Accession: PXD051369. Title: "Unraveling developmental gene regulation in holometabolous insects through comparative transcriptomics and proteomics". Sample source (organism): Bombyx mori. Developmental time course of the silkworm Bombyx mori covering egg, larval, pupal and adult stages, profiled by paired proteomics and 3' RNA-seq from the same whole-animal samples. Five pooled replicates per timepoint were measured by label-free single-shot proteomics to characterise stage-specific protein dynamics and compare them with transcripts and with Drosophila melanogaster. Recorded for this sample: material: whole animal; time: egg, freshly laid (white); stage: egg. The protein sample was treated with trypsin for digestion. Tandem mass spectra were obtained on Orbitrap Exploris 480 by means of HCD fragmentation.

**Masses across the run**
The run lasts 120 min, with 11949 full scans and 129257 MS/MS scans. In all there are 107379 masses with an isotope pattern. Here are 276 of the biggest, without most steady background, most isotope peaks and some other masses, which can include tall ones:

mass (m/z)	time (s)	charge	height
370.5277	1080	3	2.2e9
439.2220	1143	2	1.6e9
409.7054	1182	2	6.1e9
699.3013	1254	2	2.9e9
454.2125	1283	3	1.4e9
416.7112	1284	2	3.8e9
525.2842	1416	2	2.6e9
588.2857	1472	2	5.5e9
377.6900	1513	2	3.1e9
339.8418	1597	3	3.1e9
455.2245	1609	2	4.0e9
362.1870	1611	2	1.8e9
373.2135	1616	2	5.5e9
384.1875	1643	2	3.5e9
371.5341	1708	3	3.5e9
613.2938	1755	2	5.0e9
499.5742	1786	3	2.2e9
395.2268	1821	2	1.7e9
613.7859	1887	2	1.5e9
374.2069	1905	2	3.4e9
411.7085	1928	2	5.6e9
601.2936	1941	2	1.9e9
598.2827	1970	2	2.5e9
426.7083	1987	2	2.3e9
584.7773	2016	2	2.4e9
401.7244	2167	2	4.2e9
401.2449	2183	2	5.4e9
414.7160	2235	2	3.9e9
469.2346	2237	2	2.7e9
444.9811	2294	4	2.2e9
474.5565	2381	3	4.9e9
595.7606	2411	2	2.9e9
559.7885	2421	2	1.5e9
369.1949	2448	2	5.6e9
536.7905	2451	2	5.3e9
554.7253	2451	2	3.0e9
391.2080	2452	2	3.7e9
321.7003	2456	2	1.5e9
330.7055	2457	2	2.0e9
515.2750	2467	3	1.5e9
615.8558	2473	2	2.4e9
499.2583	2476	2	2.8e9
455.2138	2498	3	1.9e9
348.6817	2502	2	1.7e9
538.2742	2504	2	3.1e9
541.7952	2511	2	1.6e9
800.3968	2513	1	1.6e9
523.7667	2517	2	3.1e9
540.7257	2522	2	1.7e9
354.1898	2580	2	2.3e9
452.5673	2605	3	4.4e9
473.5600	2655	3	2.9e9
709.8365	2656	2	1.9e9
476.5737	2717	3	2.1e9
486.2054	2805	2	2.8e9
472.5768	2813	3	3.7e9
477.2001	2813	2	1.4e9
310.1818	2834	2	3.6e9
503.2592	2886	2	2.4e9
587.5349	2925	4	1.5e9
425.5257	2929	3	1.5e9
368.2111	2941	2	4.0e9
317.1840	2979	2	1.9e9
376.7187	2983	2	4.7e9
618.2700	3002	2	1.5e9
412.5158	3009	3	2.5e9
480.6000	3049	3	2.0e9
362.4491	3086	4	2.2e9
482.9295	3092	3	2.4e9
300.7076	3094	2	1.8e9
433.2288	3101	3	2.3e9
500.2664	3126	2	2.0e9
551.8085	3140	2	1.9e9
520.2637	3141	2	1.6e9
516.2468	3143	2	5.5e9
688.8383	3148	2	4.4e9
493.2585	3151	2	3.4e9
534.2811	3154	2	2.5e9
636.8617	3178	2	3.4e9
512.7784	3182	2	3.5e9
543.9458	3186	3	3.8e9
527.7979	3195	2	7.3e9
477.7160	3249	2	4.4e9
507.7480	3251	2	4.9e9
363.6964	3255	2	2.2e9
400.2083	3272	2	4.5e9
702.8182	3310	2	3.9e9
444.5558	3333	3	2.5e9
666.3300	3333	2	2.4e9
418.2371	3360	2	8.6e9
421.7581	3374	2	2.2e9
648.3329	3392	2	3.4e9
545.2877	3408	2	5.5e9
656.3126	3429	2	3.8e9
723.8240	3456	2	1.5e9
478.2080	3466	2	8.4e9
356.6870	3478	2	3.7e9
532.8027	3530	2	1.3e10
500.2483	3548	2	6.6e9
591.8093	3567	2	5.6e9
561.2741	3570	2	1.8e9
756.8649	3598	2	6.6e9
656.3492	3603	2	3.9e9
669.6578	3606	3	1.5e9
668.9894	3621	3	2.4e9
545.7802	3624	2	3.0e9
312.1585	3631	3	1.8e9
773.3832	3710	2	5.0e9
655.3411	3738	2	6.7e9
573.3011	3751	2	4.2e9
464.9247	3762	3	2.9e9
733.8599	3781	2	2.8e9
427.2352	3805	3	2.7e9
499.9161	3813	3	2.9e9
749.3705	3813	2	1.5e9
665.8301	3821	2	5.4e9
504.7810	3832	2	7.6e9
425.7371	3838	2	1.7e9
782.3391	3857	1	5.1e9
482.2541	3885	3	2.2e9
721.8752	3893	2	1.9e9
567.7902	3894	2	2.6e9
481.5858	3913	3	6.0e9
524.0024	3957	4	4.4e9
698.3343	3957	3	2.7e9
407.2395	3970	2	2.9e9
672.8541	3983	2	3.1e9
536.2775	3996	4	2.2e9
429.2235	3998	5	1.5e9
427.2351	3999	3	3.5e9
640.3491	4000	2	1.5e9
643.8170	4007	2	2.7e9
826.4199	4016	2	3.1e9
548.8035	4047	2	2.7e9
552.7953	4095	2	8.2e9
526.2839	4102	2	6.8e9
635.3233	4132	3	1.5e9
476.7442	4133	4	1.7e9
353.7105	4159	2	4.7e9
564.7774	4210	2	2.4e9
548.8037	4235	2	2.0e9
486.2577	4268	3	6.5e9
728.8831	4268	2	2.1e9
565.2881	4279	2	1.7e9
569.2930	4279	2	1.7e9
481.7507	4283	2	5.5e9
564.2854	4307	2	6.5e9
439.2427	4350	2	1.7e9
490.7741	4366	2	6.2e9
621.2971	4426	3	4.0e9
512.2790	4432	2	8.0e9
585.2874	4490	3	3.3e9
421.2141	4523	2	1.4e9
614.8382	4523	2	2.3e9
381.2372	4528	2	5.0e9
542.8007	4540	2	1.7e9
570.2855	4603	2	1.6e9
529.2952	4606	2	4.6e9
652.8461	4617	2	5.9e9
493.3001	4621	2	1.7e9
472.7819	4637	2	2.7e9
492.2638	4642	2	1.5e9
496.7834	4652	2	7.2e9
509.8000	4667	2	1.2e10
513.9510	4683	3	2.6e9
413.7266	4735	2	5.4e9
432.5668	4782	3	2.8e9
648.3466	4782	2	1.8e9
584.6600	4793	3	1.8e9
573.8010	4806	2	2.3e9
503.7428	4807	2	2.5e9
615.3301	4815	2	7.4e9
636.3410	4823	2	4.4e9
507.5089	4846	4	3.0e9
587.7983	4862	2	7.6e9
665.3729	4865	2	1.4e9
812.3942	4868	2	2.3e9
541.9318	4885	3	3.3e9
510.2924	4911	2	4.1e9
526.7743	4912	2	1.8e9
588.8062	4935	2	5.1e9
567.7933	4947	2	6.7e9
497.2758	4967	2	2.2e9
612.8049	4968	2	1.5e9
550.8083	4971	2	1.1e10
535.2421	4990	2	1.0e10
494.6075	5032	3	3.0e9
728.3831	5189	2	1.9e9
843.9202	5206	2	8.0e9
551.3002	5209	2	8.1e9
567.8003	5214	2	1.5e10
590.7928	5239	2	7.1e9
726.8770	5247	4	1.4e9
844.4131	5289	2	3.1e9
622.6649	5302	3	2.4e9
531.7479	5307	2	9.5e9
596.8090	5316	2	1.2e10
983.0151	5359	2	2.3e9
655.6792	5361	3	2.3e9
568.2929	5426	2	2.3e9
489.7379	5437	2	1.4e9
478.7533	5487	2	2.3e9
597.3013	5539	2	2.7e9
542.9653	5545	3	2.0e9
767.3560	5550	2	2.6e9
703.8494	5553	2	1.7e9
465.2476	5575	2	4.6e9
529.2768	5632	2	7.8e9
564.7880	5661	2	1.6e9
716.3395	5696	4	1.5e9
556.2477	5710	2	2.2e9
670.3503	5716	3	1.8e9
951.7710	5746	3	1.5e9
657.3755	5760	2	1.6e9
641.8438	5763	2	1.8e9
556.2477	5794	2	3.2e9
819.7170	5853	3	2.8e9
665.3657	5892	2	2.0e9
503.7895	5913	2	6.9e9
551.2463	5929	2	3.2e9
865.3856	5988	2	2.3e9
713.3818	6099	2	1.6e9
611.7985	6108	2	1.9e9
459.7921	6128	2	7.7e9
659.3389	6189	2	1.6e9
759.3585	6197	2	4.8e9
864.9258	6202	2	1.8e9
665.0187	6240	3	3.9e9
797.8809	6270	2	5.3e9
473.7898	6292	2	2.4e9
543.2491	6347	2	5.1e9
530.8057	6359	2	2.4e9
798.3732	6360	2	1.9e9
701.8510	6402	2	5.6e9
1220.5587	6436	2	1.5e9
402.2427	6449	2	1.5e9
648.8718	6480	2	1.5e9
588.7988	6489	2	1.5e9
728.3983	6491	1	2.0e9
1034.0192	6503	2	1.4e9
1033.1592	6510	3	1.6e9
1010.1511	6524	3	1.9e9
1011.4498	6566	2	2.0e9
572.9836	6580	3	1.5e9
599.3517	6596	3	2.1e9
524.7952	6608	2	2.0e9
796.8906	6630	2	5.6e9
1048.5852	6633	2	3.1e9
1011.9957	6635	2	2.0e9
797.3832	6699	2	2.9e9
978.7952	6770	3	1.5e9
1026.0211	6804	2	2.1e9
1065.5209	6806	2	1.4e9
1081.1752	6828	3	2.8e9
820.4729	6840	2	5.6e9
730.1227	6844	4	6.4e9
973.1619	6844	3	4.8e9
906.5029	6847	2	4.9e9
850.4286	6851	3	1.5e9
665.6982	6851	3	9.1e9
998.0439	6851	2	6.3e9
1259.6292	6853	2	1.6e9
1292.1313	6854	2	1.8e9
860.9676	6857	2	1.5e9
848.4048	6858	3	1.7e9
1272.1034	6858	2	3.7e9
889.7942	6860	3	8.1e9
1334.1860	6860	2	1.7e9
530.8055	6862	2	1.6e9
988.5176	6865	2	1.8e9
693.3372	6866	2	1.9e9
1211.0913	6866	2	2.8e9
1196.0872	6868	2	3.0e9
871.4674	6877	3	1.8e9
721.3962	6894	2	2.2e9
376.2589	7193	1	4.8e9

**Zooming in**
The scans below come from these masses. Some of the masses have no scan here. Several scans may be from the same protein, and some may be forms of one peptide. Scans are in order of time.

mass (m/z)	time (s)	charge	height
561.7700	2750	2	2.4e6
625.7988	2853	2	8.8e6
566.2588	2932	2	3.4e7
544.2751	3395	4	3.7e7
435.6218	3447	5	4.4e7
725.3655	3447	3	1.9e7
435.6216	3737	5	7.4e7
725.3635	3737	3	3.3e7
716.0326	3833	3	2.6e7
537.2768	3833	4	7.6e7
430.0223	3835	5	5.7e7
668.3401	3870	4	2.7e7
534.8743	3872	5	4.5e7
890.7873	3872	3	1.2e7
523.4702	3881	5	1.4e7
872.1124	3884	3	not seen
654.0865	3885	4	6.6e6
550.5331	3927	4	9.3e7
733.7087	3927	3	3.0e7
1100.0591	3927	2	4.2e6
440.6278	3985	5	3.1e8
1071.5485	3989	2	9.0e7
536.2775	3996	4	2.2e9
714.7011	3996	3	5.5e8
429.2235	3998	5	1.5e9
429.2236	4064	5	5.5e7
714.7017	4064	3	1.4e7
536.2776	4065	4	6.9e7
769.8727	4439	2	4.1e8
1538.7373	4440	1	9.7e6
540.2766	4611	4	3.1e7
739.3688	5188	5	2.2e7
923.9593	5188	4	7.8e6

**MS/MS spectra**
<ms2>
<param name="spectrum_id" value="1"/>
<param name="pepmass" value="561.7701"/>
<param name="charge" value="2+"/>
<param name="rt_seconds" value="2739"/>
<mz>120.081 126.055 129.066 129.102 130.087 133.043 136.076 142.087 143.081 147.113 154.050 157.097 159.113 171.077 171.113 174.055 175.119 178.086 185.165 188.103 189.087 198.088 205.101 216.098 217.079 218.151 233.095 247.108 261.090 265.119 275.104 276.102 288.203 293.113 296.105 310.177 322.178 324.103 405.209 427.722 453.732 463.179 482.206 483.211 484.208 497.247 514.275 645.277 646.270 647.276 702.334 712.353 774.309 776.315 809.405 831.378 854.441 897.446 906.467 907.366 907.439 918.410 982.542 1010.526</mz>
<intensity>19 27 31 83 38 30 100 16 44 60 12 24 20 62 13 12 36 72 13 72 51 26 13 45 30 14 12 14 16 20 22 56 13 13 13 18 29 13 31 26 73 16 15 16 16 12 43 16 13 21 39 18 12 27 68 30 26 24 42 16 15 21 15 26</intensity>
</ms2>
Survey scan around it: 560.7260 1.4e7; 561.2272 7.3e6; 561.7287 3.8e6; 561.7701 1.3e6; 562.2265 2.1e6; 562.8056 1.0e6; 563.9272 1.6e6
Plausible peptides:
1) SEPPSYDLSK	0.99
Assignments: y1-H2O 129.10 | y1-NH3 130.09 | Y immonium 136.08 | y1 147.11 | a2 189.09 | b2 217.08 | y7(2+) 405.21 | y8(2+) 453.73 | y6 712.35 | b7 776.32 | y7 809.41 | y8 906.47

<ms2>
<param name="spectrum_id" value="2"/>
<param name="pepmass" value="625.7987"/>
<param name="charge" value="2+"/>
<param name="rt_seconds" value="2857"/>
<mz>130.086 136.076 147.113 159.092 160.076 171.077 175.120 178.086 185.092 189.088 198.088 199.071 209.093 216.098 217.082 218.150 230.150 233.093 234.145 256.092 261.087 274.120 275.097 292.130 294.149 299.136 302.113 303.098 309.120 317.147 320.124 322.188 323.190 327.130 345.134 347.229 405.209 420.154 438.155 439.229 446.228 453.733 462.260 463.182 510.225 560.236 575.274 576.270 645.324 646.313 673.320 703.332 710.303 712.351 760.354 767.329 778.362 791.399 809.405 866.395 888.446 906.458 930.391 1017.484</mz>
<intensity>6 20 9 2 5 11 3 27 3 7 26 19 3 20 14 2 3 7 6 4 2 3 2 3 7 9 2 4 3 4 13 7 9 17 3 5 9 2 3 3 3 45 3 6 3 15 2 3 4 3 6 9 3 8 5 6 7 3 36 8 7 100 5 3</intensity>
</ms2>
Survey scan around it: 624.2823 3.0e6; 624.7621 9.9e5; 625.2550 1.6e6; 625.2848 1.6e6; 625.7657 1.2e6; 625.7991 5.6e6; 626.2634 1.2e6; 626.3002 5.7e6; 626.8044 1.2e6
Against scan 1, the neutral mass is about 128.06 Da heavier. The peaks in common include that scan's y1, y6, y7, y7(2+), y8 and y8(2+).
Plausible peptides:
1) GASEPPSYDLSK	0.99
Assignments: y1-NH3 130.09 | Y immonium 136.08 | y1 147.11 | PS internal 185.09 | SE-CO internal 189.09 | b3-H2O 198.09 | SE-H2O internal 199.07 | b3 216.10 | SE internal 217.08 | y2 234.15 | b4-H2O 327.13 | y3 347.23 | y7(2+) 405.21 | y8(2+) 453.73 | y4 462.26 | PSYD internal 463.18 | PPSYD internal 560.24 | PSYDL internal 576.27 | PPSYDL internal 673.32 | y6 712.35 | y7-H2O 791.40 | y7 809.41 | y8-H2O 888.45 | y8 906.46 | y9-H2O 1017.48

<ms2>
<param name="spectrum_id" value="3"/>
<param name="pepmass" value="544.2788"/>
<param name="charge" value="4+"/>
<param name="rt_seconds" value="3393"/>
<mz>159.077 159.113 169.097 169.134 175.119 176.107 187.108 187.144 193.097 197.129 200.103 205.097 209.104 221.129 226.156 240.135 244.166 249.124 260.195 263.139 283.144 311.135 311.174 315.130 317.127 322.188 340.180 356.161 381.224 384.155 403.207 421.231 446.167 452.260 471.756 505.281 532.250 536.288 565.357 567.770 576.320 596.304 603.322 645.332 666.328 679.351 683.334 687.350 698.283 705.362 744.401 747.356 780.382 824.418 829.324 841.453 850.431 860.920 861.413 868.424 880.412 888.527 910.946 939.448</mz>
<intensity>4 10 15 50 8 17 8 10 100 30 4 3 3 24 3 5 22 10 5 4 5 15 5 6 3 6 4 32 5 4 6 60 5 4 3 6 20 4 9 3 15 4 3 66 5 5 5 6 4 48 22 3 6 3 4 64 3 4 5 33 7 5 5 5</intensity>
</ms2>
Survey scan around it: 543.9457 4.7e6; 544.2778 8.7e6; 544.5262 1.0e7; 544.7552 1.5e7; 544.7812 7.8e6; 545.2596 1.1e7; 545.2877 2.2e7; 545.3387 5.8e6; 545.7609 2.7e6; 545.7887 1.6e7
Plausible peptides:
1) VSAPVNLYHSHDAW[Dioxidation]LAHPK	0.35
Assignments: a2 159.11 | b2-H2O 169.10 | b2 187.11 | y2-H2O 226.16 | b3-H2O 240.14 | y2 244.17 | y3 381.22 | y4 452.26 | y12(2+) 747.36 | y14(2+) 860.92

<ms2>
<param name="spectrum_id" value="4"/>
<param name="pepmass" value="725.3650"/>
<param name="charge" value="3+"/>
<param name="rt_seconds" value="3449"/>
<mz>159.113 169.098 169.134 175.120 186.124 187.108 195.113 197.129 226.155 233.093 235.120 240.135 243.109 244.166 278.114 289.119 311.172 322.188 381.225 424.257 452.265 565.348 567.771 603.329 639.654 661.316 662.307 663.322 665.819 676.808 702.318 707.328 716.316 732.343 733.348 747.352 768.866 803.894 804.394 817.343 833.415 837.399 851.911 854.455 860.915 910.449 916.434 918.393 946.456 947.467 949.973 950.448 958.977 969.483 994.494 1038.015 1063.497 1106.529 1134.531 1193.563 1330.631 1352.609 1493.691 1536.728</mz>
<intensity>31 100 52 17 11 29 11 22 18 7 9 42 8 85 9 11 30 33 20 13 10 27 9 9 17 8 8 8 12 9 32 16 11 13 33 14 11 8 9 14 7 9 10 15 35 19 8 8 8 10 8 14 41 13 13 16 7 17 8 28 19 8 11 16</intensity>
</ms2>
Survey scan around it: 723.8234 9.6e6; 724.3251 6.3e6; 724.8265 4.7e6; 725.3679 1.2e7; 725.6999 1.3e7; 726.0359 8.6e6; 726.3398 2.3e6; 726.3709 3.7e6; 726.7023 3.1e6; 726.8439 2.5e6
Plausible peptides:
1) VSAPVNLYHSHDAW[Dioxidation]LAHPK	0.85
Assignments: a2 159.11 | b2-H2O 169.10 | PV-CO internal 169.13 | b2 187.11 | PV internal 197.13 | y2-H2O 226.16 | HP internal 235.12 | b3-H2O 240.14 | y2 244.17 | PVN internal 311.17 | LAH internal 322.19 | y3 381.23 | PVNL internal 424.26 | y4 452.27 | y5 565.35 | y16(3+) 639.65 | y11(2+) 665.82 | y12(2+) 747.35 | y13(2+) 803.89 | y13(2+) M+1 804.39 | y14-H2O(2+) 851.91 | y7 854.46 | y14(2+) 860.92 | y15(2+) 910.45 | y16-H2O(2+) 949.97 | y16(2+) 958.98 | y8 969.48 | y17(2+) 994.49 | y18(2+) 1038.02 | y10 1193.56 | y11 1330.63 | y12 1493.69

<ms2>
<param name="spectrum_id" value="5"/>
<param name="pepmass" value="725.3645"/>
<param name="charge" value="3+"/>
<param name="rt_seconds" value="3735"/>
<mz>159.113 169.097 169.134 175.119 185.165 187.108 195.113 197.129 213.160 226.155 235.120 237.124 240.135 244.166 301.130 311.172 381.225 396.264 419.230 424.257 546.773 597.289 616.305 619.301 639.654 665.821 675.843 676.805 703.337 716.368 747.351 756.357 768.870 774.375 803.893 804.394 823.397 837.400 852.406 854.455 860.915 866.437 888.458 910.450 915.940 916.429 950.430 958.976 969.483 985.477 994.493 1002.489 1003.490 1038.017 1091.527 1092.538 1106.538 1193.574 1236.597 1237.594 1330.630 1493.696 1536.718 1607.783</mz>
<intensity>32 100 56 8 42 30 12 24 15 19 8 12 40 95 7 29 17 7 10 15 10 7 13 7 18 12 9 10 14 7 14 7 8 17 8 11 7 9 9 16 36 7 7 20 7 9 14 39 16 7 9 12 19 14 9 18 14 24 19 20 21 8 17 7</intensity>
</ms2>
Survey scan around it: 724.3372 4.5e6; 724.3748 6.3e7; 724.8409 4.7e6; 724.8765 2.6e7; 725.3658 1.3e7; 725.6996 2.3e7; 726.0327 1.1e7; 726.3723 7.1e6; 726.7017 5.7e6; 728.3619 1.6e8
The same precursor as scan 4, but 5 min later. Recurring here: that scan's y12(2+), y13(2+), y14(2+), y15(2+), y16(2+), y16(3+), y17(2+) and y18(2+).
Plausible peptides:
1) VSAPVNLYHSHDAW[Dioxidation]LAHPK	0.85
Assignments: a2 159.11 | b2-H2O 169.10 | PV-CO internal 169.13 | b2 187.11 | PV internal 197.13 | y2-H2O 226.16 | HP internal 235.12 | b3-H2O 240.14 | y2 244.17 | YH internal 301.13 | PVN internal 311.17 | y3 381.23 | PVNL internal 424.26 | y10(2+) 597.29 | y16(3+) 639.65 | y11(2+) 665.82 | y12(2+) 747.35 | y13(2+) 803.89 | y13(2+) M+1 804.39 | y14-NH3(2+) 852.41 | y7 854.46 | y14(2+) 860.92 | y15(2+) 910.45 | y16(2+) 958.98 | y8 969.48 | y17(2+) 994.49 | y18(2+) 1038.02 | y9 1106.54 | y10 1193.57 | y11 1330.63 | y12 1493.70

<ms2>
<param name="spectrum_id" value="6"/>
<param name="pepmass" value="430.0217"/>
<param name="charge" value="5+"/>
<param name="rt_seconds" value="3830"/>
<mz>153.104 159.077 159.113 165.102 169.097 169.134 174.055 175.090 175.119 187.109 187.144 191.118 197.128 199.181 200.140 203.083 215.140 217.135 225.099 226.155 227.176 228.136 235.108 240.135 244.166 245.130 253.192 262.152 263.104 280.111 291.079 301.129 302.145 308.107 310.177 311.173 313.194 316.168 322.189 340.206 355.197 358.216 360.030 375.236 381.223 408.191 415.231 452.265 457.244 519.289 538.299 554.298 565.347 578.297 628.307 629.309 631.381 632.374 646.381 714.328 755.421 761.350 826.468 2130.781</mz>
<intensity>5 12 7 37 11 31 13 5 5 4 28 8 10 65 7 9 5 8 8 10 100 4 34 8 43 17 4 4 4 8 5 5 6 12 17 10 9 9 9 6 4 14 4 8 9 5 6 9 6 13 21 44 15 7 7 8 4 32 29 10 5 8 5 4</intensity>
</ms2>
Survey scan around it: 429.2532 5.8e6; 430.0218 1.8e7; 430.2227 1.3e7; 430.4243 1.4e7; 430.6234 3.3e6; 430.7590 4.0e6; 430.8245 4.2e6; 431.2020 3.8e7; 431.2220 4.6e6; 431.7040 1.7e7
Plausible peptides:
1) VSAPVNLYHSHDAW[Trp->Kynurenin]LAHPK	0.40
Assignments: a2 159.11 | b2-H2O 169.10 | b2 187.11 | y3(2+) 191.12 | y2-H2O 226.16 | b3-H2O 240.14 | y2 244.17 | b4 355.20 | y3 381.22 | y4 452.27 | y5 565.35 | y6 755.42 | y7 826.47

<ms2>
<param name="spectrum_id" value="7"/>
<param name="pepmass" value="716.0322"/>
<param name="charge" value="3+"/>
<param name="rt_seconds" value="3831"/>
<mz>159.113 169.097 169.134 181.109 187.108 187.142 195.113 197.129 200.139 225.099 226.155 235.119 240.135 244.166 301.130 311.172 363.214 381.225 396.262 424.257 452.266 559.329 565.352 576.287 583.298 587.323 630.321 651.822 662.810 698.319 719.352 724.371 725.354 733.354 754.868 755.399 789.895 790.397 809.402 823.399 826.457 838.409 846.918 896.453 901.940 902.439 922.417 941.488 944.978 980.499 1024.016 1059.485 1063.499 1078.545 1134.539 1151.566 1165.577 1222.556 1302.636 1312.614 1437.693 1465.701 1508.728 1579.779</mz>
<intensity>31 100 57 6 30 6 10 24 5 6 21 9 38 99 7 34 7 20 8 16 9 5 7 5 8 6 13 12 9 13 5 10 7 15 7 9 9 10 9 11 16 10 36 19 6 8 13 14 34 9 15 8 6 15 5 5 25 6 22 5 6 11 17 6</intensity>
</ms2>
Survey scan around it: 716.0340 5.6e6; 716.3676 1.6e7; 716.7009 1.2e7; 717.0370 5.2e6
Relative to scan 5, the neutral mass is about 28.00 Da lighter. Shared peaks include scan 5's b2, y2 and y3. Shifted by that mass, divided by the ion's charge: that scan's y7 to 826.46, y8 to 941.49, y9 to 1078.55, y10 to 1165.58, y10(2+) to 583.30.
Plausible peptides:
1) VSAPVNLYHSHDAW[Trp->Kynurenin]LAHPK	0.85
Assignments: a2 159.11 | b2-H2O 169.10 | PV-CO internal 169.13 | b2 187.11 | PV internal 197.13 | HS internal 225.10 | y2-H2O 226.16 | HP internal 235.12 | b3-H2O 240.14 | y2 244.17 | YH internal 301.13 | PVN internal 311.17 | y3-H2O 363.21 | y3 381.23 | PVNL internal 424.26 | y4 452.27 | y5 565.35 | y10(2+) 583.30 | PVNLY internal 587.32 | y16(3+) 630.32 | y11(2+) 651.82 | y12(2+) 733.35 | y13(2+) 789.90 | y13(2+) M+1 790.40 | y7 826.46 | y14-NH3(2+) 838.41 | y14(2+) 846.92 | y15(2+) 896.45 | y8 941.49 | y16(2+) 944.98 | y17(2+) 980.50 | y18(2+) 1024.02 | y9 1078.55 | y10 1165.58 | y11 1302.64 | y12 1465.70

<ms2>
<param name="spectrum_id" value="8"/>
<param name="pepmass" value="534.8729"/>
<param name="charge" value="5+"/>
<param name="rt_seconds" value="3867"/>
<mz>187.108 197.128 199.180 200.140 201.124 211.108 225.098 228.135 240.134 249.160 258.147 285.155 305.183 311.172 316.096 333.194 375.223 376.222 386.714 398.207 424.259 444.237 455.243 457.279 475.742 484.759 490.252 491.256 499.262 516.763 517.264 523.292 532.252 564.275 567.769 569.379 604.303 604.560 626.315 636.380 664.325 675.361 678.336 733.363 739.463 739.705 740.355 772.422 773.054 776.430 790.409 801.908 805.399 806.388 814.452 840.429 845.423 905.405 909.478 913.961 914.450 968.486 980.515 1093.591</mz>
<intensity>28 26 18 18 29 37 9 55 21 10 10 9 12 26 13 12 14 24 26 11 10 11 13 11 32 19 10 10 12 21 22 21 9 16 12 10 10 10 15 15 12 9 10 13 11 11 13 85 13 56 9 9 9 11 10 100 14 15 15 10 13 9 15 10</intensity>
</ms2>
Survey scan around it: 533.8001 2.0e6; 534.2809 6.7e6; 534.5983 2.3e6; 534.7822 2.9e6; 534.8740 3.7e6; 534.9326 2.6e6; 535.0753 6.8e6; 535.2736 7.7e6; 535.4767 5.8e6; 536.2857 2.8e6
Compared with scan 5, this peptide measures about 496.26 Da heavier. Shared peaks include that scan's b2. Moved by the same mass, divided by the ion's charge: scan 5's y10(2+) to 845.42 (y14(2+) here), y11(2+) to 913.96 (y15(2+) here).
Plausible peptides:
1) VSAPVNLYHSHDAWLAHPK[Carbamidomethyl]DVEK	0.90
Assignments: b2 187.11 | b3-H2O 240.13 | b3 258.15 | PVN internal 311.17 | y3 375.22 | y6(2+) 386.71 | y7(2+) 455.24 | y4 490.25 | b9(2+) 491.26 | b15(3+) 564.28 | PK[Carbamidomethyl]DVE internal 626.32 | y5 675.36 | y12(2+) 733.36 | y18(3+) 739.71 | y6 772.42 | y13(2+) 801.91 | y14(2+) 845.42 | y7 909.48 | y15(2+) 913.96 | y8 980.52 | y9 1093.59

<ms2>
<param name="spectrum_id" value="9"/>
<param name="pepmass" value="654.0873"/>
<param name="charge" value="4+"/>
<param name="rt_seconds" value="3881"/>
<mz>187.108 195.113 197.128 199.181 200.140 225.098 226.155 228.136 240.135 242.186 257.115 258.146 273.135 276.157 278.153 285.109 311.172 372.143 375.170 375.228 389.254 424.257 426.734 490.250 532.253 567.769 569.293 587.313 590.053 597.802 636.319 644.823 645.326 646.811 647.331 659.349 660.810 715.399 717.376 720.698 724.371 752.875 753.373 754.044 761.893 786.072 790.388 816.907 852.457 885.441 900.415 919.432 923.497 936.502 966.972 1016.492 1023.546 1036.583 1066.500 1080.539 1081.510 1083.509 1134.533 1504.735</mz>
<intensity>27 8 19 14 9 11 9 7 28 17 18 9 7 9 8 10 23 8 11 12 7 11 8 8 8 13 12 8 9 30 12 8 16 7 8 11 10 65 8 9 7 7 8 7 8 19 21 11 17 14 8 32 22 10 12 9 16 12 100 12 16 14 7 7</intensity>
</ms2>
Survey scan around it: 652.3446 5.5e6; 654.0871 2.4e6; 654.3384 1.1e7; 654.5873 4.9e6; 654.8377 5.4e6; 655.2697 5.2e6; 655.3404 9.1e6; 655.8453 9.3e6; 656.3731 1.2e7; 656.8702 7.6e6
Compared with scan 8, this peptide measures about 57.01 Da lighter. The peaks in common include scan 8's b2, b3, y3 and y4. Moved by the same mass, divided by the ion's charge: scan 8's y6 to 715.40, y7 to 852.46, y7(2+) to 426.73, y8 to 923.50, y9 to 1036.58.
Plausible peptides:
1) VSAPVNLYHSHDAWLAHPKDVEK	0.99
Assignments: b2 187.11 | b3-H2O 240.14 | b3 258.15 | y2 276.16 | PVN internal 311.17 | y3 375.23 | PVNL internal 424.26 | y7(2+) 426.73 | y4 490.25 | PKDVE internal 569.29 | y6 715.40 | y18(3+) 720.70 | y20(3+) 786.07 | y14(2+) 816.91 | y7 852.46 | y15(2+) 885.44 | y8 923.50 | y16(2+) 966.97 | y9 1036.58 | y18(2+) 1080.54

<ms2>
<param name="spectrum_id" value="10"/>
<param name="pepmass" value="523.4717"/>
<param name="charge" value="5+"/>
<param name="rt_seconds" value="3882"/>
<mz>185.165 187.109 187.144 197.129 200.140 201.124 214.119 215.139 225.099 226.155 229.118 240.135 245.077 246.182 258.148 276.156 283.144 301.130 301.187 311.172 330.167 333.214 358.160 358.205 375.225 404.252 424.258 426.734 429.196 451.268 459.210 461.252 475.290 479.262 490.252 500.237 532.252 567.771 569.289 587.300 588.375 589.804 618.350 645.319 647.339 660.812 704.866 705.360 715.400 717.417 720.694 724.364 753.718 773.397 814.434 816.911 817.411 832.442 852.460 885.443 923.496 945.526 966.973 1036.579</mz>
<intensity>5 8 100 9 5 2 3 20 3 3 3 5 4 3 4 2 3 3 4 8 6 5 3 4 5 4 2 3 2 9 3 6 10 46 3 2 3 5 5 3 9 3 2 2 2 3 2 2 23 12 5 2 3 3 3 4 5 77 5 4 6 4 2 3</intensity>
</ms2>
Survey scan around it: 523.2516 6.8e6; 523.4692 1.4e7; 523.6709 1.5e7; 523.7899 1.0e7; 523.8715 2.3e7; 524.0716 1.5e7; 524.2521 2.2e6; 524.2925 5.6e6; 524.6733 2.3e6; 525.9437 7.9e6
The same neutral mass as scan 9, in a different charge state and at about the same time. Recurring here: scan 9's y7, y7(2+), y8, y9, y14(2+), y15(2+), y16(2+) and y18(3+).
Plausible peptides:
1) VSAPVNLYHSHDAWLAHPKDVEK	0.99
Assignments: b2 187.11 | b3-H2O 240.14 | b3 258.15 | y2 276.16 | y6(2+) 358.21 | y3 375.23 | y7(2+) 426.73 | y4 490.25 | y5 618.35 | y12(2+) 704.87 | y6 715.40 | y18(3+) 720.69 | y19(3+) 753.72 | y13(2+) 773.40 | y14(2+) 816.91 | y14(2+) M+1 817.41 | y7 852.46 | y15(2+) 885.44 | y8 923.50 | y16(2+) 966.97 | y9 1036.58

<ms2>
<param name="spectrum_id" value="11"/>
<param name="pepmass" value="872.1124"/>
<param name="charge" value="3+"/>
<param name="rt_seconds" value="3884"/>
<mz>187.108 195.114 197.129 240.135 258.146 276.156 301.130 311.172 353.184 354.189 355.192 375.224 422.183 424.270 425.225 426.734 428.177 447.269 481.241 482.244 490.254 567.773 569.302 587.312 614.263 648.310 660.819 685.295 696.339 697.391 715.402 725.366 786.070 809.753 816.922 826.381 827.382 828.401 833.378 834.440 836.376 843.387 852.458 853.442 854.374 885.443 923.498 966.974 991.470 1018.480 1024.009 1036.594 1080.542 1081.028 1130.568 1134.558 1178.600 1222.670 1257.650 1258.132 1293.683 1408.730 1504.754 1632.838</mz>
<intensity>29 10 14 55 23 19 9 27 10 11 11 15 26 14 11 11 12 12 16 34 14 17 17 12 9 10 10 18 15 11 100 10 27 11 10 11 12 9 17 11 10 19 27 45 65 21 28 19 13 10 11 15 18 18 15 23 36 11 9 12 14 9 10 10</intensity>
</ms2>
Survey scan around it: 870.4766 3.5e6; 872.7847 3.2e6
Plausible peptides:
1) VSAPVNLYHSHDAWLAHPKDVEK via the M+1 peak	0.99
Assignments: b2 187.11 | PV internal 197.13 | b3-H2O 240.14 | b3 258.15 | y2 276.16 | YH internal 301.13 | PVN internal 311.17 | b4 355.19 | y3 375.22 | y7(2+) 426.73 | y4 490.25 | b12(2+) 660.82 | b13(2+) 696.34 | y6-H2O 697.39 | y6 715.40 | y20(3+) 786.07 | y21(3+) 809.75 | y14(2+) 816.92 | y7-H2O 834.44 | y7 852.46 | y15(2+) 885.44 | y8 923.50 | y16(2+) 966.97 | y9 1036.59 | y18(2+) 1080.54 | y20(2+) 1178.60 | y10 1222.67 | y22(2+) 1257.65 | y11 1293.68 | y12 1408.73 | y14 1632.84

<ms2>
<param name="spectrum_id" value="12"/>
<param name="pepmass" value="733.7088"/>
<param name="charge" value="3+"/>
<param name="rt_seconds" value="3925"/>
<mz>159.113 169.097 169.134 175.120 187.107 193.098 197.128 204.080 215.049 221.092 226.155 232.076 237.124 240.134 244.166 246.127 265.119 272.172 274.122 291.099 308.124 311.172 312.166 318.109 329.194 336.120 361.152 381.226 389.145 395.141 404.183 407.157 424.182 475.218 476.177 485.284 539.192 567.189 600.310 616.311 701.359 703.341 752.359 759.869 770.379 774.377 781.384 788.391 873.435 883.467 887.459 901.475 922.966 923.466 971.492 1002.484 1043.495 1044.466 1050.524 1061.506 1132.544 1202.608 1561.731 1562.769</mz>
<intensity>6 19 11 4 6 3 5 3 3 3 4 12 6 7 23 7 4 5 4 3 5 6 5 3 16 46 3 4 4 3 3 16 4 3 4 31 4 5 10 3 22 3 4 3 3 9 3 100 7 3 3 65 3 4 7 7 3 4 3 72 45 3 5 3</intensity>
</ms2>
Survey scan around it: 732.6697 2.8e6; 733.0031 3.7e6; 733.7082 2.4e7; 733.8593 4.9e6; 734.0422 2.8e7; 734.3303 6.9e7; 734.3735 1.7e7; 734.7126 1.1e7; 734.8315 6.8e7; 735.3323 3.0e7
Plausible peptides:
1) VSAPVNLYHSH[Carbamidomethyl]DAWLAHPK	0.15
2) VSAPVNLYH[Carbamidomethyl]SHDAWLAHPK	0.15
Assignments for the leading candidate: a2 159.11 | b2-H2O 169.10 | b2 187.11 | y2-H2O 226.16 | b3-H2O 240.13 | y2 244.17 | y3 381.23 | y12(2+) 759.87 | y14(2+) 873.44 | y15(2+) 922.97 | y15(2+) M+1 923.47 | y16(2+) 971.49 | y18(2+) 1050.52

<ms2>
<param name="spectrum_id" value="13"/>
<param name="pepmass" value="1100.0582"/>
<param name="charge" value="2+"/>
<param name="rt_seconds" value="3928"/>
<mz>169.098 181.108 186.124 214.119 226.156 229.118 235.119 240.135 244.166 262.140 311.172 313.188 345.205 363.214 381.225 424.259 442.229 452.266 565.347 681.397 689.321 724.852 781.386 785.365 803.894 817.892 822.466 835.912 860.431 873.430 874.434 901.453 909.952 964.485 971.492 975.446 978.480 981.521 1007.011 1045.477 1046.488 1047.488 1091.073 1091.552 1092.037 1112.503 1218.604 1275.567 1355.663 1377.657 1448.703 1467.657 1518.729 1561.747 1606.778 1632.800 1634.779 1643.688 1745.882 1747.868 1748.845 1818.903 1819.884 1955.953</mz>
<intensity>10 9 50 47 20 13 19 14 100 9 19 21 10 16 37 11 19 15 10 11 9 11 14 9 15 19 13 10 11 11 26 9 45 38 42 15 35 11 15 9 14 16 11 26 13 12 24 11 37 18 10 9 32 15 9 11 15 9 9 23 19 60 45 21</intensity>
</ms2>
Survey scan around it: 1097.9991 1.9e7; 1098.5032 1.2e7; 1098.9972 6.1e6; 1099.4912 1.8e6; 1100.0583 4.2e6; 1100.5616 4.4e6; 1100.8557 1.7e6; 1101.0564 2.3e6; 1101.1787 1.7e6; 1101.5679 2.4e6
Compared with scan 4, this peptide measures about 25.03 Da heavier. Shared peaks include that scan's y2, y3, y4 and y5. Shifted by that mass, divided by the ion's charge: that scan's y10 to 1218.60, y11 to 1355.66, y12 to 1518.73, y14(2+) to 873.43, y16(2+) to 971.49.
Plausible peptides:
1) VSAPVNLYHSH[Carbamidomethyl]DAWLAHPK	0.65
2) VSAPVNLYHSHD[Carbamidomethyl]AWLAHPK	0.10
Assignments for the leading candidate: b2-H2O 169.10 | VN-CO internal 186.12 | VN internal 214.12 | y2-H2O 226.16 | HP internal 235.12 | b3-H2O 240.14 | y2 244.17 | PVN internal 311.17 | y3-H2O 363.21 | y3 381.23 | PVNL internal 424.26 | y4 452.27 | y5 565.35 | b7 681.40 | b13(2+) 724.85 | b14(2+) 817.89 | y7 822.47 | y14(2+) 873.43 | b15(2+) 874.43 | b16(2+) 909.95 | b9-NH3 964.49 | y16(2+) 971.49 | b17(2+) 978.48 | b9 981.52 | y17(2+) 1007.01 | precursor-NH3(2+) 1091.55 | y10 1218.60 | y11 1355.66 | b12 1377.66 | b13 1448.70 | y12 1518.73 | a14 1606.78 | b14 1634.78 | b15 1747.87 | b16 1818.90 | b17 1955.95

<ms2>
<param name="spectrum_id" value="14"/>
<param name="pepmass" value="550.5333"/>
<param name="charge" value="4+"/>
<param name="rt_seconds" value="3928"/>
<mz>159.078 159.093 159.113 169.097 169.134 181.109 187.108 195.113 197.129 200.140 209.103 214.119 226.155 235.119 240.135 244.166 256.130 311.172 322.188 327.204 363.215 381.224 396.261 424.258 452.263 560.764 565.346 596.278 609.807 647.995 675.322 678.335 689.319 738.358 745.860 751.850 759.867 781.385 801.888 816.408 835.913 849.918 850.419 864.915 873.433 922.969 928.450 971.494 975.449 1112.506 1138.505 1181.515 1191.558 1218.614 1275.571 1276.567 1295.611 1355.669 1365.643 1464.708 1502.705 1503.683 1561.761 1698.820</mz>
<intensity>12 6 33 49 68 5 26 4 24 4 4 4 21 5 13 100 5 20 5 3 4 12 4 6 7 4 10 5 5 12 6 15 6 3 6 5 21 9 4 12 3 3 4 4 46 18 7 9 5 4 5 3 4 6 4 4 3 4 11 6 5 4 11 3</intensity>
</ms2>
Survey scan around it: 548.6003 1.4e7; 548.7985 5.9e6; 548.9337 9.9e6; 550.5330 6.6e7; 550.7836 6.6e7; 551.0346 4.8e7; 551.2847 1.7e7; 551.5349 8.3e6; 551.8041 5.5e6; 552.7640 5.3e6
Relative to scan 4, the neutral mass is about 25.03 Da heavier. The peaks in common include that scan's b2, y2, y3, y4 and y5. Moved by the same mass, divided by the ion's charge: scan 4's y10 to 1218.61, y11 to 1355.67, y11(2+) to 678.34, y12(2+) to 759.87, y13(2+) to 816.41.
Plausible peptides:
1) VSAPVNLYHSH[Carbamidomethyl]DAWLAHPK	0.60
2) VSAPVNLYHSHD[Carbamidomethyl]AWLAHPK	0.10
Assignments for the leading candidate: SA internal 159.08 | W immonium 159.09 | a2 159.11 | b2-H2O 169.10 | PV-CO internal 169.13 | AH-CO internal 181.11 | b2 187.11 | PV internal 197.13 | AH internal 209.10 | VN internal 214.12 | y2-H2O 226.16 | HP internal 235.12 | b3-H2O 240.14 | y2 244.17 | SAP internal 256.13 | PVN internal 311.17 | LAH internal 322.19 | VNL internal 327.20 | y3-H2O 363.22 | y3 381.22 | PVNL internal 424.26 | y4 452.26 | y5 565.35 | y10(2+) 609.81 | y16(3+) 648.00 | y11(2+) 678.34 | y12(2+) 759.87 | y13(2+) 816.41 | y14-NH3(2+) 864.92 | y14(2+) 873.43 | y15(2+) 922.97 | y16(2+) 971.49 | y10 1218.61 | y11 1355.67

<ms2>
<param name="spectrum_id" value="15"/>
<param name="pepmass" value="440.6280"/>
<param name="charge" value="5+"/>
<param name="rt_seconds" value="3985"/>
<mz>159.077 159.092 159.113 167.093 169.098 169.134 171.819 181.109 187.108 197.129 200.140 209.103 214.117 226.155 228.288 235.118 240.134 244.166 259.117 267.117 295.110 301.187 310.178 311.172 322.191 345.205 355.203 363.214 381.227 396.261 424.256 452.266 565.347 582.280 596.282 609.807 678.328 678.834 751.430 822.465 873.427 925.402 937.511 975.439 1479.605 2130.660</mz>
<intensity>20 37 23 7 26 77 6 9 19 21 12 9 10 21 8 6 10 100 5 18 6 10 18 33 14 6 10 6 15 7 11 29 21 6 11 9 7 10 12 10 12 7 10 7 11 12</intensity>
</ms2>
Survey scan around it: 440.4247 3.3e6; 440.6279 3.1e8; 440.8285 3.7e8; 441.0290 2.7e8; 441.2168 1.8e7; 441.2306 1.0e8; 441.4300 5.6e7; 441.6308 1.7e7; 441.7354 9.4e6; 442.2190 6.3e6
Against scan 4, the neutral mass is about 25.03 Da heavier. Recurring here: scan 4's b2, y2, y3, y4 and y5. Shifted by that mass, divided by the ion's charge: that scan's y11(2+) to 678.33, y14(2+) to 873.43.
Plausible peptides:
1) VSAPVNLYHSH[Carbamidomethyl]DAWLAHPK	0.60
2) VSAPVNLYHSHD[Carbamidomethyl]AWLAHPK	0.10
3) VSAPVNLYH[Carbamidomethyl]SHDAWLAHPK	0.05
Assignments for the leading candidate: SA internal 159.08 | W immonium 159.09 | a2 159.11 | b2-H2O 169.10 | PV-CO internal 169.13 | AH-CO internal 181.11 | b2 187.11 | PV internal 197.13 | AH internal 209.10 | y2-H2O 226.16 | HP internal 235.12 | b3-H2O 240.13 | y2 244.17 | PVN internal 311.17 | LAH internal 322.19 | b4 355.20 | y3-H2O 363.21 | y3 381.23 | PVNL internal 424.26 | y4 452.27 | y5 565.35 | y10(2+) 609.81 | y11(2+) 678.33 | y11(2+) M+1 678.83 | y6 751.43 | y7 822.47 | y14(2+) 873.43

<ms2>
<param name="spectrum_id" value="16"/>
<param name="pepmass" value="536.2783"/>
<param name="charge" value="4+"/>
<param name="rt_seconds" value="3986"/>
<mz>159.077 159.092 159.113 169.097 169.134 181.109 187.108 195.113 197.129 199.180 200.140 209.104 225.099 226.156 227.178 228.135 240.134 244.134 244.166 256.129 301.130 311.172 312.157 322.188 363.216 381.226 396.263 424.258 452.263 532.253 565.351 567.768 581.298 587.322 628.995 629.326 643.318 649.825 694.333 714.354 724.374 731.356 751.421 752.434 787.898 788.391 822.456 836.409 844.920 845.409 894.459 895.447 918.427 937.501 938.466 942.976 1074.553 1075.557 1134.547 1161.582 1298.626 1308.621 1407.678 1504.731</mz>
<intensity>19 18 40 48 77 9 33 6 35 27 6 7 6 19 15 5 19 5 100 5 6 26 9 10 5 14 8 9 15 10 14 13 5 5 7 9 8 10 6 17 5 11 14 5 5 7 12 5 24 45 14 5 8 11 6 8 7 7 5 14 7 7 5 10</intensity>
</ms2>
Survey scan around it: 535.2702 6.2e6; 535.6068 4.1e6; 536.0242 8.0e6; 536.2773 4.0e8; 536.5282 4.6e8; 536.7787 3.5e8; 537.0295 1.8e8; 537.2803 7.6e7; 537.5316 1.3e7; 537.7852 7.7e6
Relative to scan 7, the neutral mass is about 3.99 Da lighter. The peaks in common include that scan's b2, y2, y3, y4 and y5. Shifted by that mass, divided by the ion's charge: scan 7's y7 to 822.46, y8 to 937.50, y9 to 1074.55, y10 to 1161.58, y10(2+) to 581.30.
Plausible peptides:
1) VSAPVNLYHSHDAWLAHPK	0.99
Assignments: SA internal 159.08 | W immonium 159.09 | a2 159.11 | b2-H2O 169.10 | PV-CO internal 169.13 | AH-CO internal 181.11 | b2 187.11 | PV internal 197.13 | NL-CO internal 200.14 | AH internal 209.10 | HS internal 225.10 | y2-H2O 226.16 | NL internal 228.14 | b3-H2O 240.13 | y2 244.17 | SAP internal 256.13 | YH internal 301.13 | PVN internal 311.17 | LAH internal 322.19 | y3-H2O 363.22 | y3 381.23 | PVNL internal 424.26 | y4 452.26 | y5 565.35 | y10(2+) 581.30 | PVNLY internal 587.32 | y16(3+) 629.00 | y16(3+) M+1 629.33 | y11(2+) 649.83 | PVNLYH internal 724.37 | y12(2+) 731.36 | y6 751.42 | y13(2+) 787.90 | y7 822.46 | y14-NH3(2+) 836.41 | y14(2+) 844.92 | y15(2+) 894.46 | y8 937.50 | y16(2+) 942.98 | y9 1074.55 | y9 M+1 1075.56 | y10 1161.58 | y11 1298.63

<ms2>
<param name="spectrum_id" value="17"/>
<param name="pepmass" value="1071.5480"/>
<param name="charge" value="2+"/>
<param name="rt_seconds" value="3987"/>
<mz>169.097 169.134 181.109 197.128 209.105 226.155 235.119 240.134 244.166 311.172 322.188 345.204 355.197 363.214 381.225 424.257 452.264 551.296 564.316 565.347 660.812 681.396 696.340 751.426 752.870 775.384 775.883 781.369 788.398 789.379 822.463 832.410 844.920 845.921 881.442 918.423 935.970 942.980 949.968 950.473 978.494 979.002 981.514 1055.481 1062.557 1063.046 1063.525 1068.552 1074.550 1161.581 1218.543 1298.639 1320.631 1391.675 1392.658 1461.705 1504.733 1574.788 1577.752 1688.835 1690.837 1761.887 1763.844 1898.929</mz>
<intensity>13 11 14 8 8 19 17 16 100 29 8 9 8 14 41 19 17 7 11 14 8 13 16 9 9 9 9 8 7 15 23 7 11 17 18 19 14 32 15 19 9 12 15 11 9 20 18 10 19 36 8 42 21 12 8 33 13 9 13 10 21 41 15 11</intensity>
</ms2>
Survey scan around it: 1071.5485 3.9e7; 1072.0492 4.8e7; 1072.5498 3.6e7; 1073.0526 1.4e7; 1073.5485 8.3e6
Same neutral mass as scan 16, at another charge and at about the same time. The peaks in common include scan 16's y5, y6, y7, y9, y10, y11, y14(2+) and y16(2+).
Plausible peptides:
1) VSAPVNLYHSHDAWLAHPK	0.99
Assignments: b2-H2O 169.10 | PV-CO internal 169.13 | AH-CO internal 181.11 | PV internal 197.13 | AH internal 209.11 | y2-H2O 226.16 | HP internal 235.12 | b3-H2O 240.13 | y2 244.17 | PVN internal 311.17 | LAH internal 322.19 | b4 355.20 | y3-H2O 363.21 | y3 381.23 | PVNL internal 424.26 | y4 452.26 | y5 565.35 | b7 681.40 | b13(2+) 696.34 | y6 751.43 | b14(2+) 789.38 | y7 822.46 | y14(2+) 844.92 | b15(2+) 845.92 | b16(2+) 881.44 | y16(2+) 942.98 | b17(2+) 949.97 | b17(2+) M+1 950.47 | y17(2+) 978.49 | y17(2+) M+1 979.00 | b9 981.51 | b10 1068.55 | y9 1074.55 | y10 1161.58 | y11 1298.64 | b12 1320.63 | b13 1391.68 | y12 1461.71 | y13 1574.79 | b14 1577.75 | y14 1688.84 | b15 1690.84 | b16 1761.89 | b17 1898.93

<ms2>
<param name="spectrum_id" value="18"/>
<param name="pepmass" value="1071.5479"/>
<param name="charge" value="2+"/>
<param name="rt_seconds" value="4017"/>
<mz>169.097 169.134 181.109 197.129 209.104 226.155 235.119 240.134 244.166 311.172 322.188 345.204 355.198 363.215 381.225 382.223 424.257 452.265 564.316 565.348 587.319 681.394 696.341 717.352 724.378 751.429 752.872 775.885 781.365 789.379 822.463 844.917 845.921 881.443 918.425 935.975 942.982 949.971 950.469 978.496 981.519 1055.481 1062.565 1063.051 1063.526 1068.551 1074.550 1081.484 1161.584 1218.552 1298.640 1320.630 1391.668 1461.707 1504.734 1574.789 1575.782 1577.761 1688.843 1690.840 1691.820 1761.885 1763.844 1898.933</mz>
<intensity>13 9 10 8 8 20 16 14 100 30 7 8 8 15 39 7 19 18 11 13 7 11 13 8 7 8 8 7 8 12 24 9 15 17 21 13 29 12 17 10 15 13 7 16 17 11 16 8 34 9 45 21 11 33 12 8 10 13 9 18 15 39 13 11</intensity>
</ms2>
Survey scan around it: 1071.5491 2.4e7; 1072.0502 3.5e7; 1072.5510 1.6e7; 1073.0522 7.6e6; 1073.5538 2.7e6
Same precursor as scan 17. Recurring here: scan 17's y10, y11, y12, y13, y14, y14(2+), y16(2+) and y17(2+).
Plausible peptides:
1) VSAPVNLYHSHDAWLAHPK	0.99
Assignments: b2-H2O 169.10 | PV-CO internal 169.13 | AH-CO internal 181.11 | PV internal 197.13 | AH internal 209.10 | y2-H2O 226.16 | HP internal 235.12 | b3-H2O 240.13 | y2 244.17 | PVN internal 311.17 | LAH internal 322.19 | b4 355.20 | y3-H2O 363.22 | y3 381.23 | PVNL internal 424.26 | y4 452.27 | y5 565.35 | PVNLY internal 587.32 | b7 681.39 | b13(2+) 696.34 | PVNLYH internal 724.38 | y6 751.43 | b14(2+) 789.38 | y7 822.46 | y14(2+) 844.92 | b15(2+) 845.92 | b16(2+) 881.44 | y16(2+) 942.98 | b17(2+) 949.97 | b17(2+) M+1 950.47 | y17(2+) 978.50 | b9 981.52 | b10 1068.55 | y9 1074.55 | y10 1161.58 | y11 1298.64 | b12 1320.63 | b13 1391.67 | y12 1461.71 | y13 1574.79 | y13 M+1 1575.78 | b14 1577.76 | y14 1688.84 | b15 1690.84 | b16 1761.89 | b17 1898.93

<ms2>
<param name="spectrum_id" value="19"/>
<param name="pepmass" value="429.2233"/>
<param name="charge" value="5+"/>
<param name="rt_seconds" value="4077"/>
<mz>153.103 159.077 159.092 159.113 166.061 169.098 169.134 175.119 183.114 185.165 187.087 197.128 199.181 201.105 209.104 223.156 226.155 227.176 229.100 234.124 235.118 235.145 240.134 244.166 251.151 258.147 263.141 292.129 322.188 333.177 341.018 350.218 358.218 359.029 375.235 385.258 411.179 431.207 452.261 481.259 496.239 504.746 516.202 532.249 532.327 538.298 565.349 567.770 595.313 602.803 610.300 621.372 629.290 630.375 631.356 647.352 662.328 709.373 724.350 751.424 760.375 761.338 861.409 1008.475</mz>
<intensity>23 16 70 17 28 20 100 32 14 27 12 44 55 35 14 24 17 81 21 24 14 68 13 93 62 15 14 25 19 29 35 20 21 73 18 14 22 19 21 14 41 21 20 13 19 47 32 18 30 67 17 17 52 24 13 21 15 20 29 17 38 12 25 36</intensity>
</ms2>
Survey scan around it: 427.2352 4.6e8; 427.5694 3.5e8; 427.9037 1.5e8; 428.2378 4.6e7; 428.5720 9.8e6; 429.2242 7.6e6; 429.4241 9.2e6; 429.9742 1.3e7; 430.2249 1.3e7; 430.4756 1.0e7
The same neutral mass as scan 18, at another charge. Recurring here: that scan's y2, y4, y5 and y6.
Plausible peptides:
1) VSAPVNLYHSHDAWLAHPK	0.90
Assignments: W immonium 159.09 | a2 159.11 | b2-H2O 169.10 | y2-H2O 226.16 | b3-H2O 240.13 | y2 244.17 | y6(3+) 251.15 | b3 258.15 | y4 452.26 | y5 565.35 | y6 751.42
Probable second peptide in the scan: YVLHPVFHEVYGEK (4+, m/z 429.97): b2 263.14 | y3 333.18 | y4 496.24 | y5 595.31 | y6 724.35 | y7 861.41 | y8 1008.48

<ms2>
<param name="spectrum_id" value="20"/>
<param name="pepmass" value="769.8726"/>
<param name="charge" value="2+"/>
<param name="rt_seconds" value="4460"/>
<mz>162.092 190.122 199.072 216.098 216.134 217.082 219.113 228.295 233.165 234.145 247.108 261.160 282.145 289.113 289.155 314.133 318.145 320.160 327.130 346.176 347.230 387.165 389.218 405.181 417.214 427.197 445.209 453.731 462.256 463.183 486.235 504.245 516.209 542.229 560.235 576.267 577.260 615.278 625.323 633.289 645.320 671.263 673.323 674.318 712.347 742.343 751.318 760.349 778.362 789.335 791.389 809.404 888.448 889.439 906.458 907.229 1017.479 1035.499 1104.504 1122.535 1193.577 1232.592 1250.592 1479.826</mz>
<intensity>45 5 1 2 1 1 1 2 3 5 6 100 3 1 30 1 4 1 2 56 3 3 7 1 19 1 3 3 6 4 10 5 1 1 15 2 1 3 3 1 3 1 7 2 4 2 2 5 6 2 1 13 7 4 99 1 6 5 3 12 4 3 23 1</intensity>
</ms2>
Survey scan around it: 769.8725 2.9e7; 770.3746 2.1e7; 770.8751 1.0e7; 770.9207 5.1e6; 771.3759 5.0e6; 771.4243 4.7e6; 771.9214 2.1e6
Against scan 2, the neutral mass is about 288.15 Da heavier. The peaks in common include that scan's y2, y3, y4, y6, y7, y8 and y8(2+). Shifted by that mass: scan 2's b3 to 504.25 (b5 here).
Plausible peptides:
1) [Delta:H(2)C(2)]-VYGASEPPSYDLSK	0.90
Assignments: SE-H2O internal 199.07 | GAS internal 216.10 | y2-H2O 216.13 | SE internal 217.08 | y2 234.15 | a2 261.16 | PPS internal 282.15 | b2 289.16 | SEP internal 314.13 | b3 346.18 | y3 347.23 | a4 389.22 | b4 417.21 | PPSY internal 445.21 | y8(2+) 453.73 | y4 462.26 | PSYD internal 463.18 | b5-H2O 486.24 | b5 504.25 | PPSYD internal 560.24 | PSYDL internal 576.27 | b6-H2O 615.28 | y5 625.32 | b6 633.29 | PPSYDL internal 673.32 | y6 712.35 | y7-H2O 791.39 | y7 809.40 | y8-H2O 888.45 | y8-NH3 889.44 | y8 906.46 | y9 1035.50 | y10 1122.54 | y11 1193.58 | y12-H2O 1232.59 | y12 1250.59

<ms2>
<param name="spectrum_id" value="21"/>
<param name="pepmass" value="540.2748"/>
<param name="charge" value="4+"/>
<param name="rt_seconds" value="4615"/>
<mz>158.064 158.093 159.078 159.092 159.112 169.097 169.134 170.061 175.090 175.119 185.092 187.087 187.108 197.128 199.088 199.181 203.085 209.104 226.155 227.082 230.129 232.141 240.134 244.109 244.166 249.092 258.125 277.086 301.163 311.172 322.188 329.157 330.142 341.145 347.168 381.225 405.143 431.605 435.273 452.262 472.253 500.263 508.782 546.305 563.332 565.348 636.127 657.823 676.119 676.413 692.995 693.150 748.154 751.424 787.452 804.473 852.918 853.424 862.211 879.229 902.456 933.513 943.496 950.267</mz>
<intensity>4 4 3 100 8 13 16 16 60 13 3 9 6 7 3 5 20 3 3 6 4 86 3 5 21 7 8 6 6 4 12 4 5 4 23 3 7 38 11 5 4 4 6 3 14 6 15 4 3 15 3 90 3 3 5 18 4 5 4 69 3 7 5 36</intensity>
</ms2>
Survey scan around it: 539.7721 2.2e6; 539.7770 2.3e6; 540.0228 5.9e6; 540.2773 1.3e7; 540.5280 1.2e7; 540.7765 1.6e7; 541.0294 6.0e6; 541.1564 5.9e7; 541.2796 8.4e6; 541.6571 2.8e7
Plausible peptides:
1) VSAPVNLYHSH[Oxidation]DAWLAHPK	0.35
2) VSAPVNLYH[Oxidation]SHDAWLAHPK	0.35
Assignments for the leading candidate: W immonium 159.09 | a2 159.11 | b2-H2O 169.10 | b2 187.11 | y2-H2O 226.16 | b3-H2O 240.13 | y2 244.17 | PVN internal 311.17 | LAH internal 322.19 | y3 381.23 | y4 452.26 | y5 565.35 | y11(2+) 657.82 | y6 751.42 | y14(2+) 852.92 | y14(2+) M+1 853.42 | y15(2+) 902.46

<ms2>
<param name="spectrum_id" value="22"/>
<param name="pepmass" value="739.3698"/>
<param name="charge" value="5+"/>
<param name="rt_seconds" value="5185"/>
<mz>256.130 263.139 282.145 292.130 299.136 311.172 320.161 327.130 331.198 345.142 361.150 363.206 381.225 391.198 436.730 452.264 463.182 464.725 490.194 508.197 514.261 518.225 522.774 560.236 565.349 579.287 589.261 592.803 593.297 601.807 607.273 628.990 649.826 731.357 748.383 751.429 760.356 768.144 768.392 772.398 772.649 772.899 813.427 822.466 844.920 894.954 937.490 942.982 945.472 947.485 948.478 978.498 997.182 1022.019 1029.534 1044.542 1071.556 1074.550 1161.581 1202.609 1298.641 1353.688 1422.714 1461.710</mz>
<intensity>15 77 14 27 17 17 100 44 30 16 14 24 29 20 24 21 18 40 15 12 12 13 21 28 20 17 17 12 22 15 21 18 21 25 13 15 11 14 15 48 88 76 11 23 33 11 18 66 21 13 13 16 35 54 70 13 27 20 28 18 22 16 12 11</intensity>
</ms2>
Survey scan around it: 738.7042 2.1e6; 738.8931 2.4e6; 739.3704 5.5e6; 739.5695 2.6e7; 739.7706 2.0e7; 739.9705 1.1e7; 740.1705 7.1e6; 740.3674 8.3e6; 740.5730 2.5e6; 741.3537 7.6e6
Compared with scan 16, the neutral mass is about 1550.73 Da heavier. Recurring here: that scan's y9, y10, y11, y11(2+), y12(2+), y14(2+), y16(2+) and y16(3+).
Plausible peptides:
1) VYGASEPPSYDLSK[Carbamidomethyl]VSAPVNLYHSHDAWLAHPK	0.60
2) VYGASEPPSYD[Carbamidomethyl]LSKVSAPVNLYHSHDAWLAHPK	0.05
Assignments for the leading candidate: SAP internal 256.13 | b2 263.14 | PPS internal 282.15 | YGA internal 292.13 | PVN internal 311.17 | b3 320.16 | GASE internal 345.14 | a4 363.21 | y3 381.23 | b4 391.20 | y4 452.26 | PSYD internal 463.18 | PPSYD internal 560.24 | y5 565.35 | b6-H2O 589.26 | b6 607.27 | y16(3+) 628.99 | y11(2+) 649.83 | y12(2+) 731.36 | y6 751.43 | y7 822.47 | y14(2+) 844.92 | y8 937.49 | y16(2+) 942.98 | y17(2+) 978.50 | y26(3+) 997.18 | y18(2+) 1022.02 | y27(3+) 1029.53 | y19(2+) 1071.56 | y9 1074.55 | y10 1161.58 | y11 1298.64 | y12 1461.71

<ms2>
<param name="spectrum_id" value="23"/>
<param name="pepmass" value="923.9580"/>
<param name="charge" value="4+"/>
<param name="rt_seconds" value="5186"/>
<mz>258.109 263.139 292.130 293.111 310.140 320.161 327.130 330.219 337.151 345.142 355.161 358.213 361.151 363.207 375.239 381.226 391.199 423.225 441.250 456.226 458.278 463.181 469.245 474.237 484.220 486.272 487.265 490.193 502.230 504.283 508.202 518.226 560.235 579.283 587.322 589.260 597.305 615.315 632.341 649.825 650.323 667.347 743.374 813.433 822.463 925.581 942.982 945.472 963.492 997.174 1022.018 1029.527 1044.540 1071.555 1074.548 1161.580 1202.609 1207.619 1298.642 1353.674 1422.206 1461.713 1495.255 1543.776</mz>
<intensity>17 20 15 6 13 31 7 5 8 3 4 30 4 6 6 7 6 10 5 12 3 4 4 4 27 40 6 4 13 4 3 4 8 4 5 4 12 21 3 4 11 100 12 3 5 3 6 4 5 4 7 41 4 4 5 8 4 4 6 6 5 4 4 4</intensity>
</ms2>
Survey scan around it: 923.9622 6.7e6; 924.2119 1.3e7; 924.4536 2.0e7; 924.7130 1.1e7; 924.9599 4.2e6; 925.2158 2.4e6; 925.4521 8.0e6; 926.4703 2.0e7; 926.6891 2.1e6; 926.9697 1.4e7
Compared with scan 16, this peptide measures about 1550.72 Da heavier. Recurring here: scan 16's y3, y7, y9, y10, y11, y11(2+) and y16(2+).
Plausible peptides:
1) VYGASEPPSYDLSK[Carbamidomethyl]VSAPVNLYHSHDAWLAHPK	0.70
Assignments: b2 263.14 | YGA internal 292.13 | b3 320.16 | GASE internal 345.14 | a4 363.21 | y3 381.23 | b4 391.20 | PSYD internal 463.18 | y8(2+) 469.25 | PPSYD internal 560.24 | PVNLY internal 587.32 | b6-H2O 589.26 | y11(2+) 649.83 | y7 822.46 | y16(2+) 942.98 | y26(3+) 997.17 | y18(2+) 1022.02 | y27(3+) 1029.53 | y19(2+) 1071.56 | y9 1074.55 | y10 1161.58 | y21(2+) 1207.62 | y11 1298.64 | y12 1461.71 | y26(2+) 1495.26 | y27(2+) 1543.78

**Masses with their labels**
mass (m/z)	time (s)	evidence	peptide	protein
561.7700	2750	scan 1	SEPPSYDLSK	Egg-specific protein (Q17219)
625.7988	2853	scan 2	GASEPPSYDLSK	Egg-specific protein (Q17219)
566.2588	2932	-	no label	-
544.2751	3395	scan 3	VSAPVNLYHSHDAW[Dioxidation]LAHPK (only a guess)	Egg-specific protein (Q17219), if the peptide is right
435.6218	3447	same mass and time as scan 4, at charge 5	VSAPVNLYHSHDAW[Dioxidation]LAHPK	Egg-specific protein (Q17219)
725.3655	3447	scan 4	VSAPVNLYHSHDAW[Dioxidation]LAHPK	Egg-specific protein (Q17219)
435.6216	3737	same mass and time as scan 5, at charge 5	VSAPVNLYHSHDAW[Dioxidation]LAHPK	Egg-specific protein (Q17219)
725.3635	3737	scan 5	VSAPVNLYHSHDAW[Dioxidation]LAHPK	Egg-specific protein (Q17219)
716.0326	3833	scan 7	VSAPVNLYHSHDAW[Trp->Kynurenin]LAHPK	Egg-specific protein (Q17219)
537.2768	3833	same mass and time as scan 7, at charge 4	VSAPVNLYHSHDAW[Trp->Kynurenin]LAHPK	Egg-specific protein (Q17219)
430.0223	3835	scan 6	VSAPVNLYHSHDAW[Trp->Kynurenin]LAHPK (only a guess)	Egg-specific protein (Q17219), if the peptide is right
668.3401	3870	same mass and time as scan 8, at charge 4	VSAPVNLYHSHDAWLAHPK[Carbamidomethyl]DVEK	Egg-specific protein (Q17219)
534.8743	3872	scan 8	VSAPVNLYHSHDAWLAHPK[Carbamidomethyl]DVEK	Egg-specific protein (Q17219)
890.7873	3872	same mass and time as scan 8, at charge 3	VSAPVNLYHSHDAWLAHPK[Carbamidomethyl]DVEK	Egg-specific protein (Q17219)
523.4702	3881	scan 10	VSAPVNLYHSHDAWLAHPKDVEK	Egg-specific protein (Q17219)
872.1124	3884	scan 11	VSAPVNLYHSHDAWLAHPKDVEK via the M+1 peak	Egg-specific protein (Q17219)
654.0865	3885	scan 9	VSAPVNLYHSHDAWLAHPKDVEK	Egg-specific protein (Q17219)
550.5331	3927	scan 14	VSAPVNLYHSH[Carbamidomethyl]DAWLAHPK (uncertain)	Egg-specific protein (Q17219), if the peptide is right
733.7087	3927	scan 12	VSAPVNLYHSH[Carbamidomethyl]DAWLAHPK (only a guess)	Egg-specific protein (Q17219), if the peptide is right
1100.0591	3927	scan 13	VSAPVNLYHSH[Carbamidomethyl]DAWLAHPK (uncertain)	Egg-specific protein (Q17219), if the peptide is right
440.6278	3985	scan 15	VSAPVNLYHSH[Carbamidomethyl]DAWLAHPK (uncertain)	Egg-specific protein (Q17219), if the peptide is right
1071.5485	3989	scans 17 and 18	VSAPVNLYHSHDAWLAHPK	Egg-specific protein (Q17219)
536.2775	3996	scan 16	VSAPVNLYHSHDAWLAHPK	Egg-specific protein (Q17219)
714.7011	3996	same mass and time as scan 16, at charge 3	VSAPVNLYHSHDAWLAHPK	Egg-specific protein (Q17219)
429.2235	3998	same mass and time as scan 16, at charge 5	VSAPVNLYHSHDAWLAHPK	Egg-specific protein (Q17219)
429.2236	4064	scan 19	VSAPVNLYHSHDAWLAHPK	Egg-specific protein (Q17219)
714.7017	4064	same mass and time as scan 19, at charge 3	VSAPVNLYHSHDAWLAHPK	Egg-specific protein (Q17219)
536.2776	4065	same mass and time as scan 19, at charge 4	VSAPVNLYHSHDAWLAHPK	Egg-specific protein (Q17219)
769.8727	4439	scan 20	[Delta:H(2)C(2)]-VYGASEPPSYDLSK	Egg-specific protein (Q17219)
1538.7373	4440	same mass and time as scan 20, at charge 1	[Delta:H(2)C(2)]-VYGASEPPSYDLSK	Egg-specific protein (Q17219)
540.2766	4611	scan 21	VSAPVNLYHSH[Oxidation]DAWLAHPK (only a guess)	Egg-specific protein (Q17219), if the peptide is right
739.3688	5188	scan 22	VYGASEPPSYDLSK[Carbamidomethyl]VSAPVNLYHSHDAWLAHPK (uncertain)	Egg-specific protein (Q17219), if the peptide is right
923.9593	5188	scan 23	VYGASEPPSYDLSK[Carbamidomethyl]VSAPVNLYHSHDAWLAHPK (uncertain)	Egg-specific protein (Q17219), if the peptide is right

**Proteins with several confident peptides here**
- Scans 1, 2, 4, 5, 7, 8, 9, 10, 11, 16, 17, 18, 19 and 20: 5 peptides of Egg-specific protein (693022, Q17219). These scans cover residues 476-512 of its 559 residues. Scans 3, 6, 12, 13, 14, 15, 21, 22 and 23 may belong here too.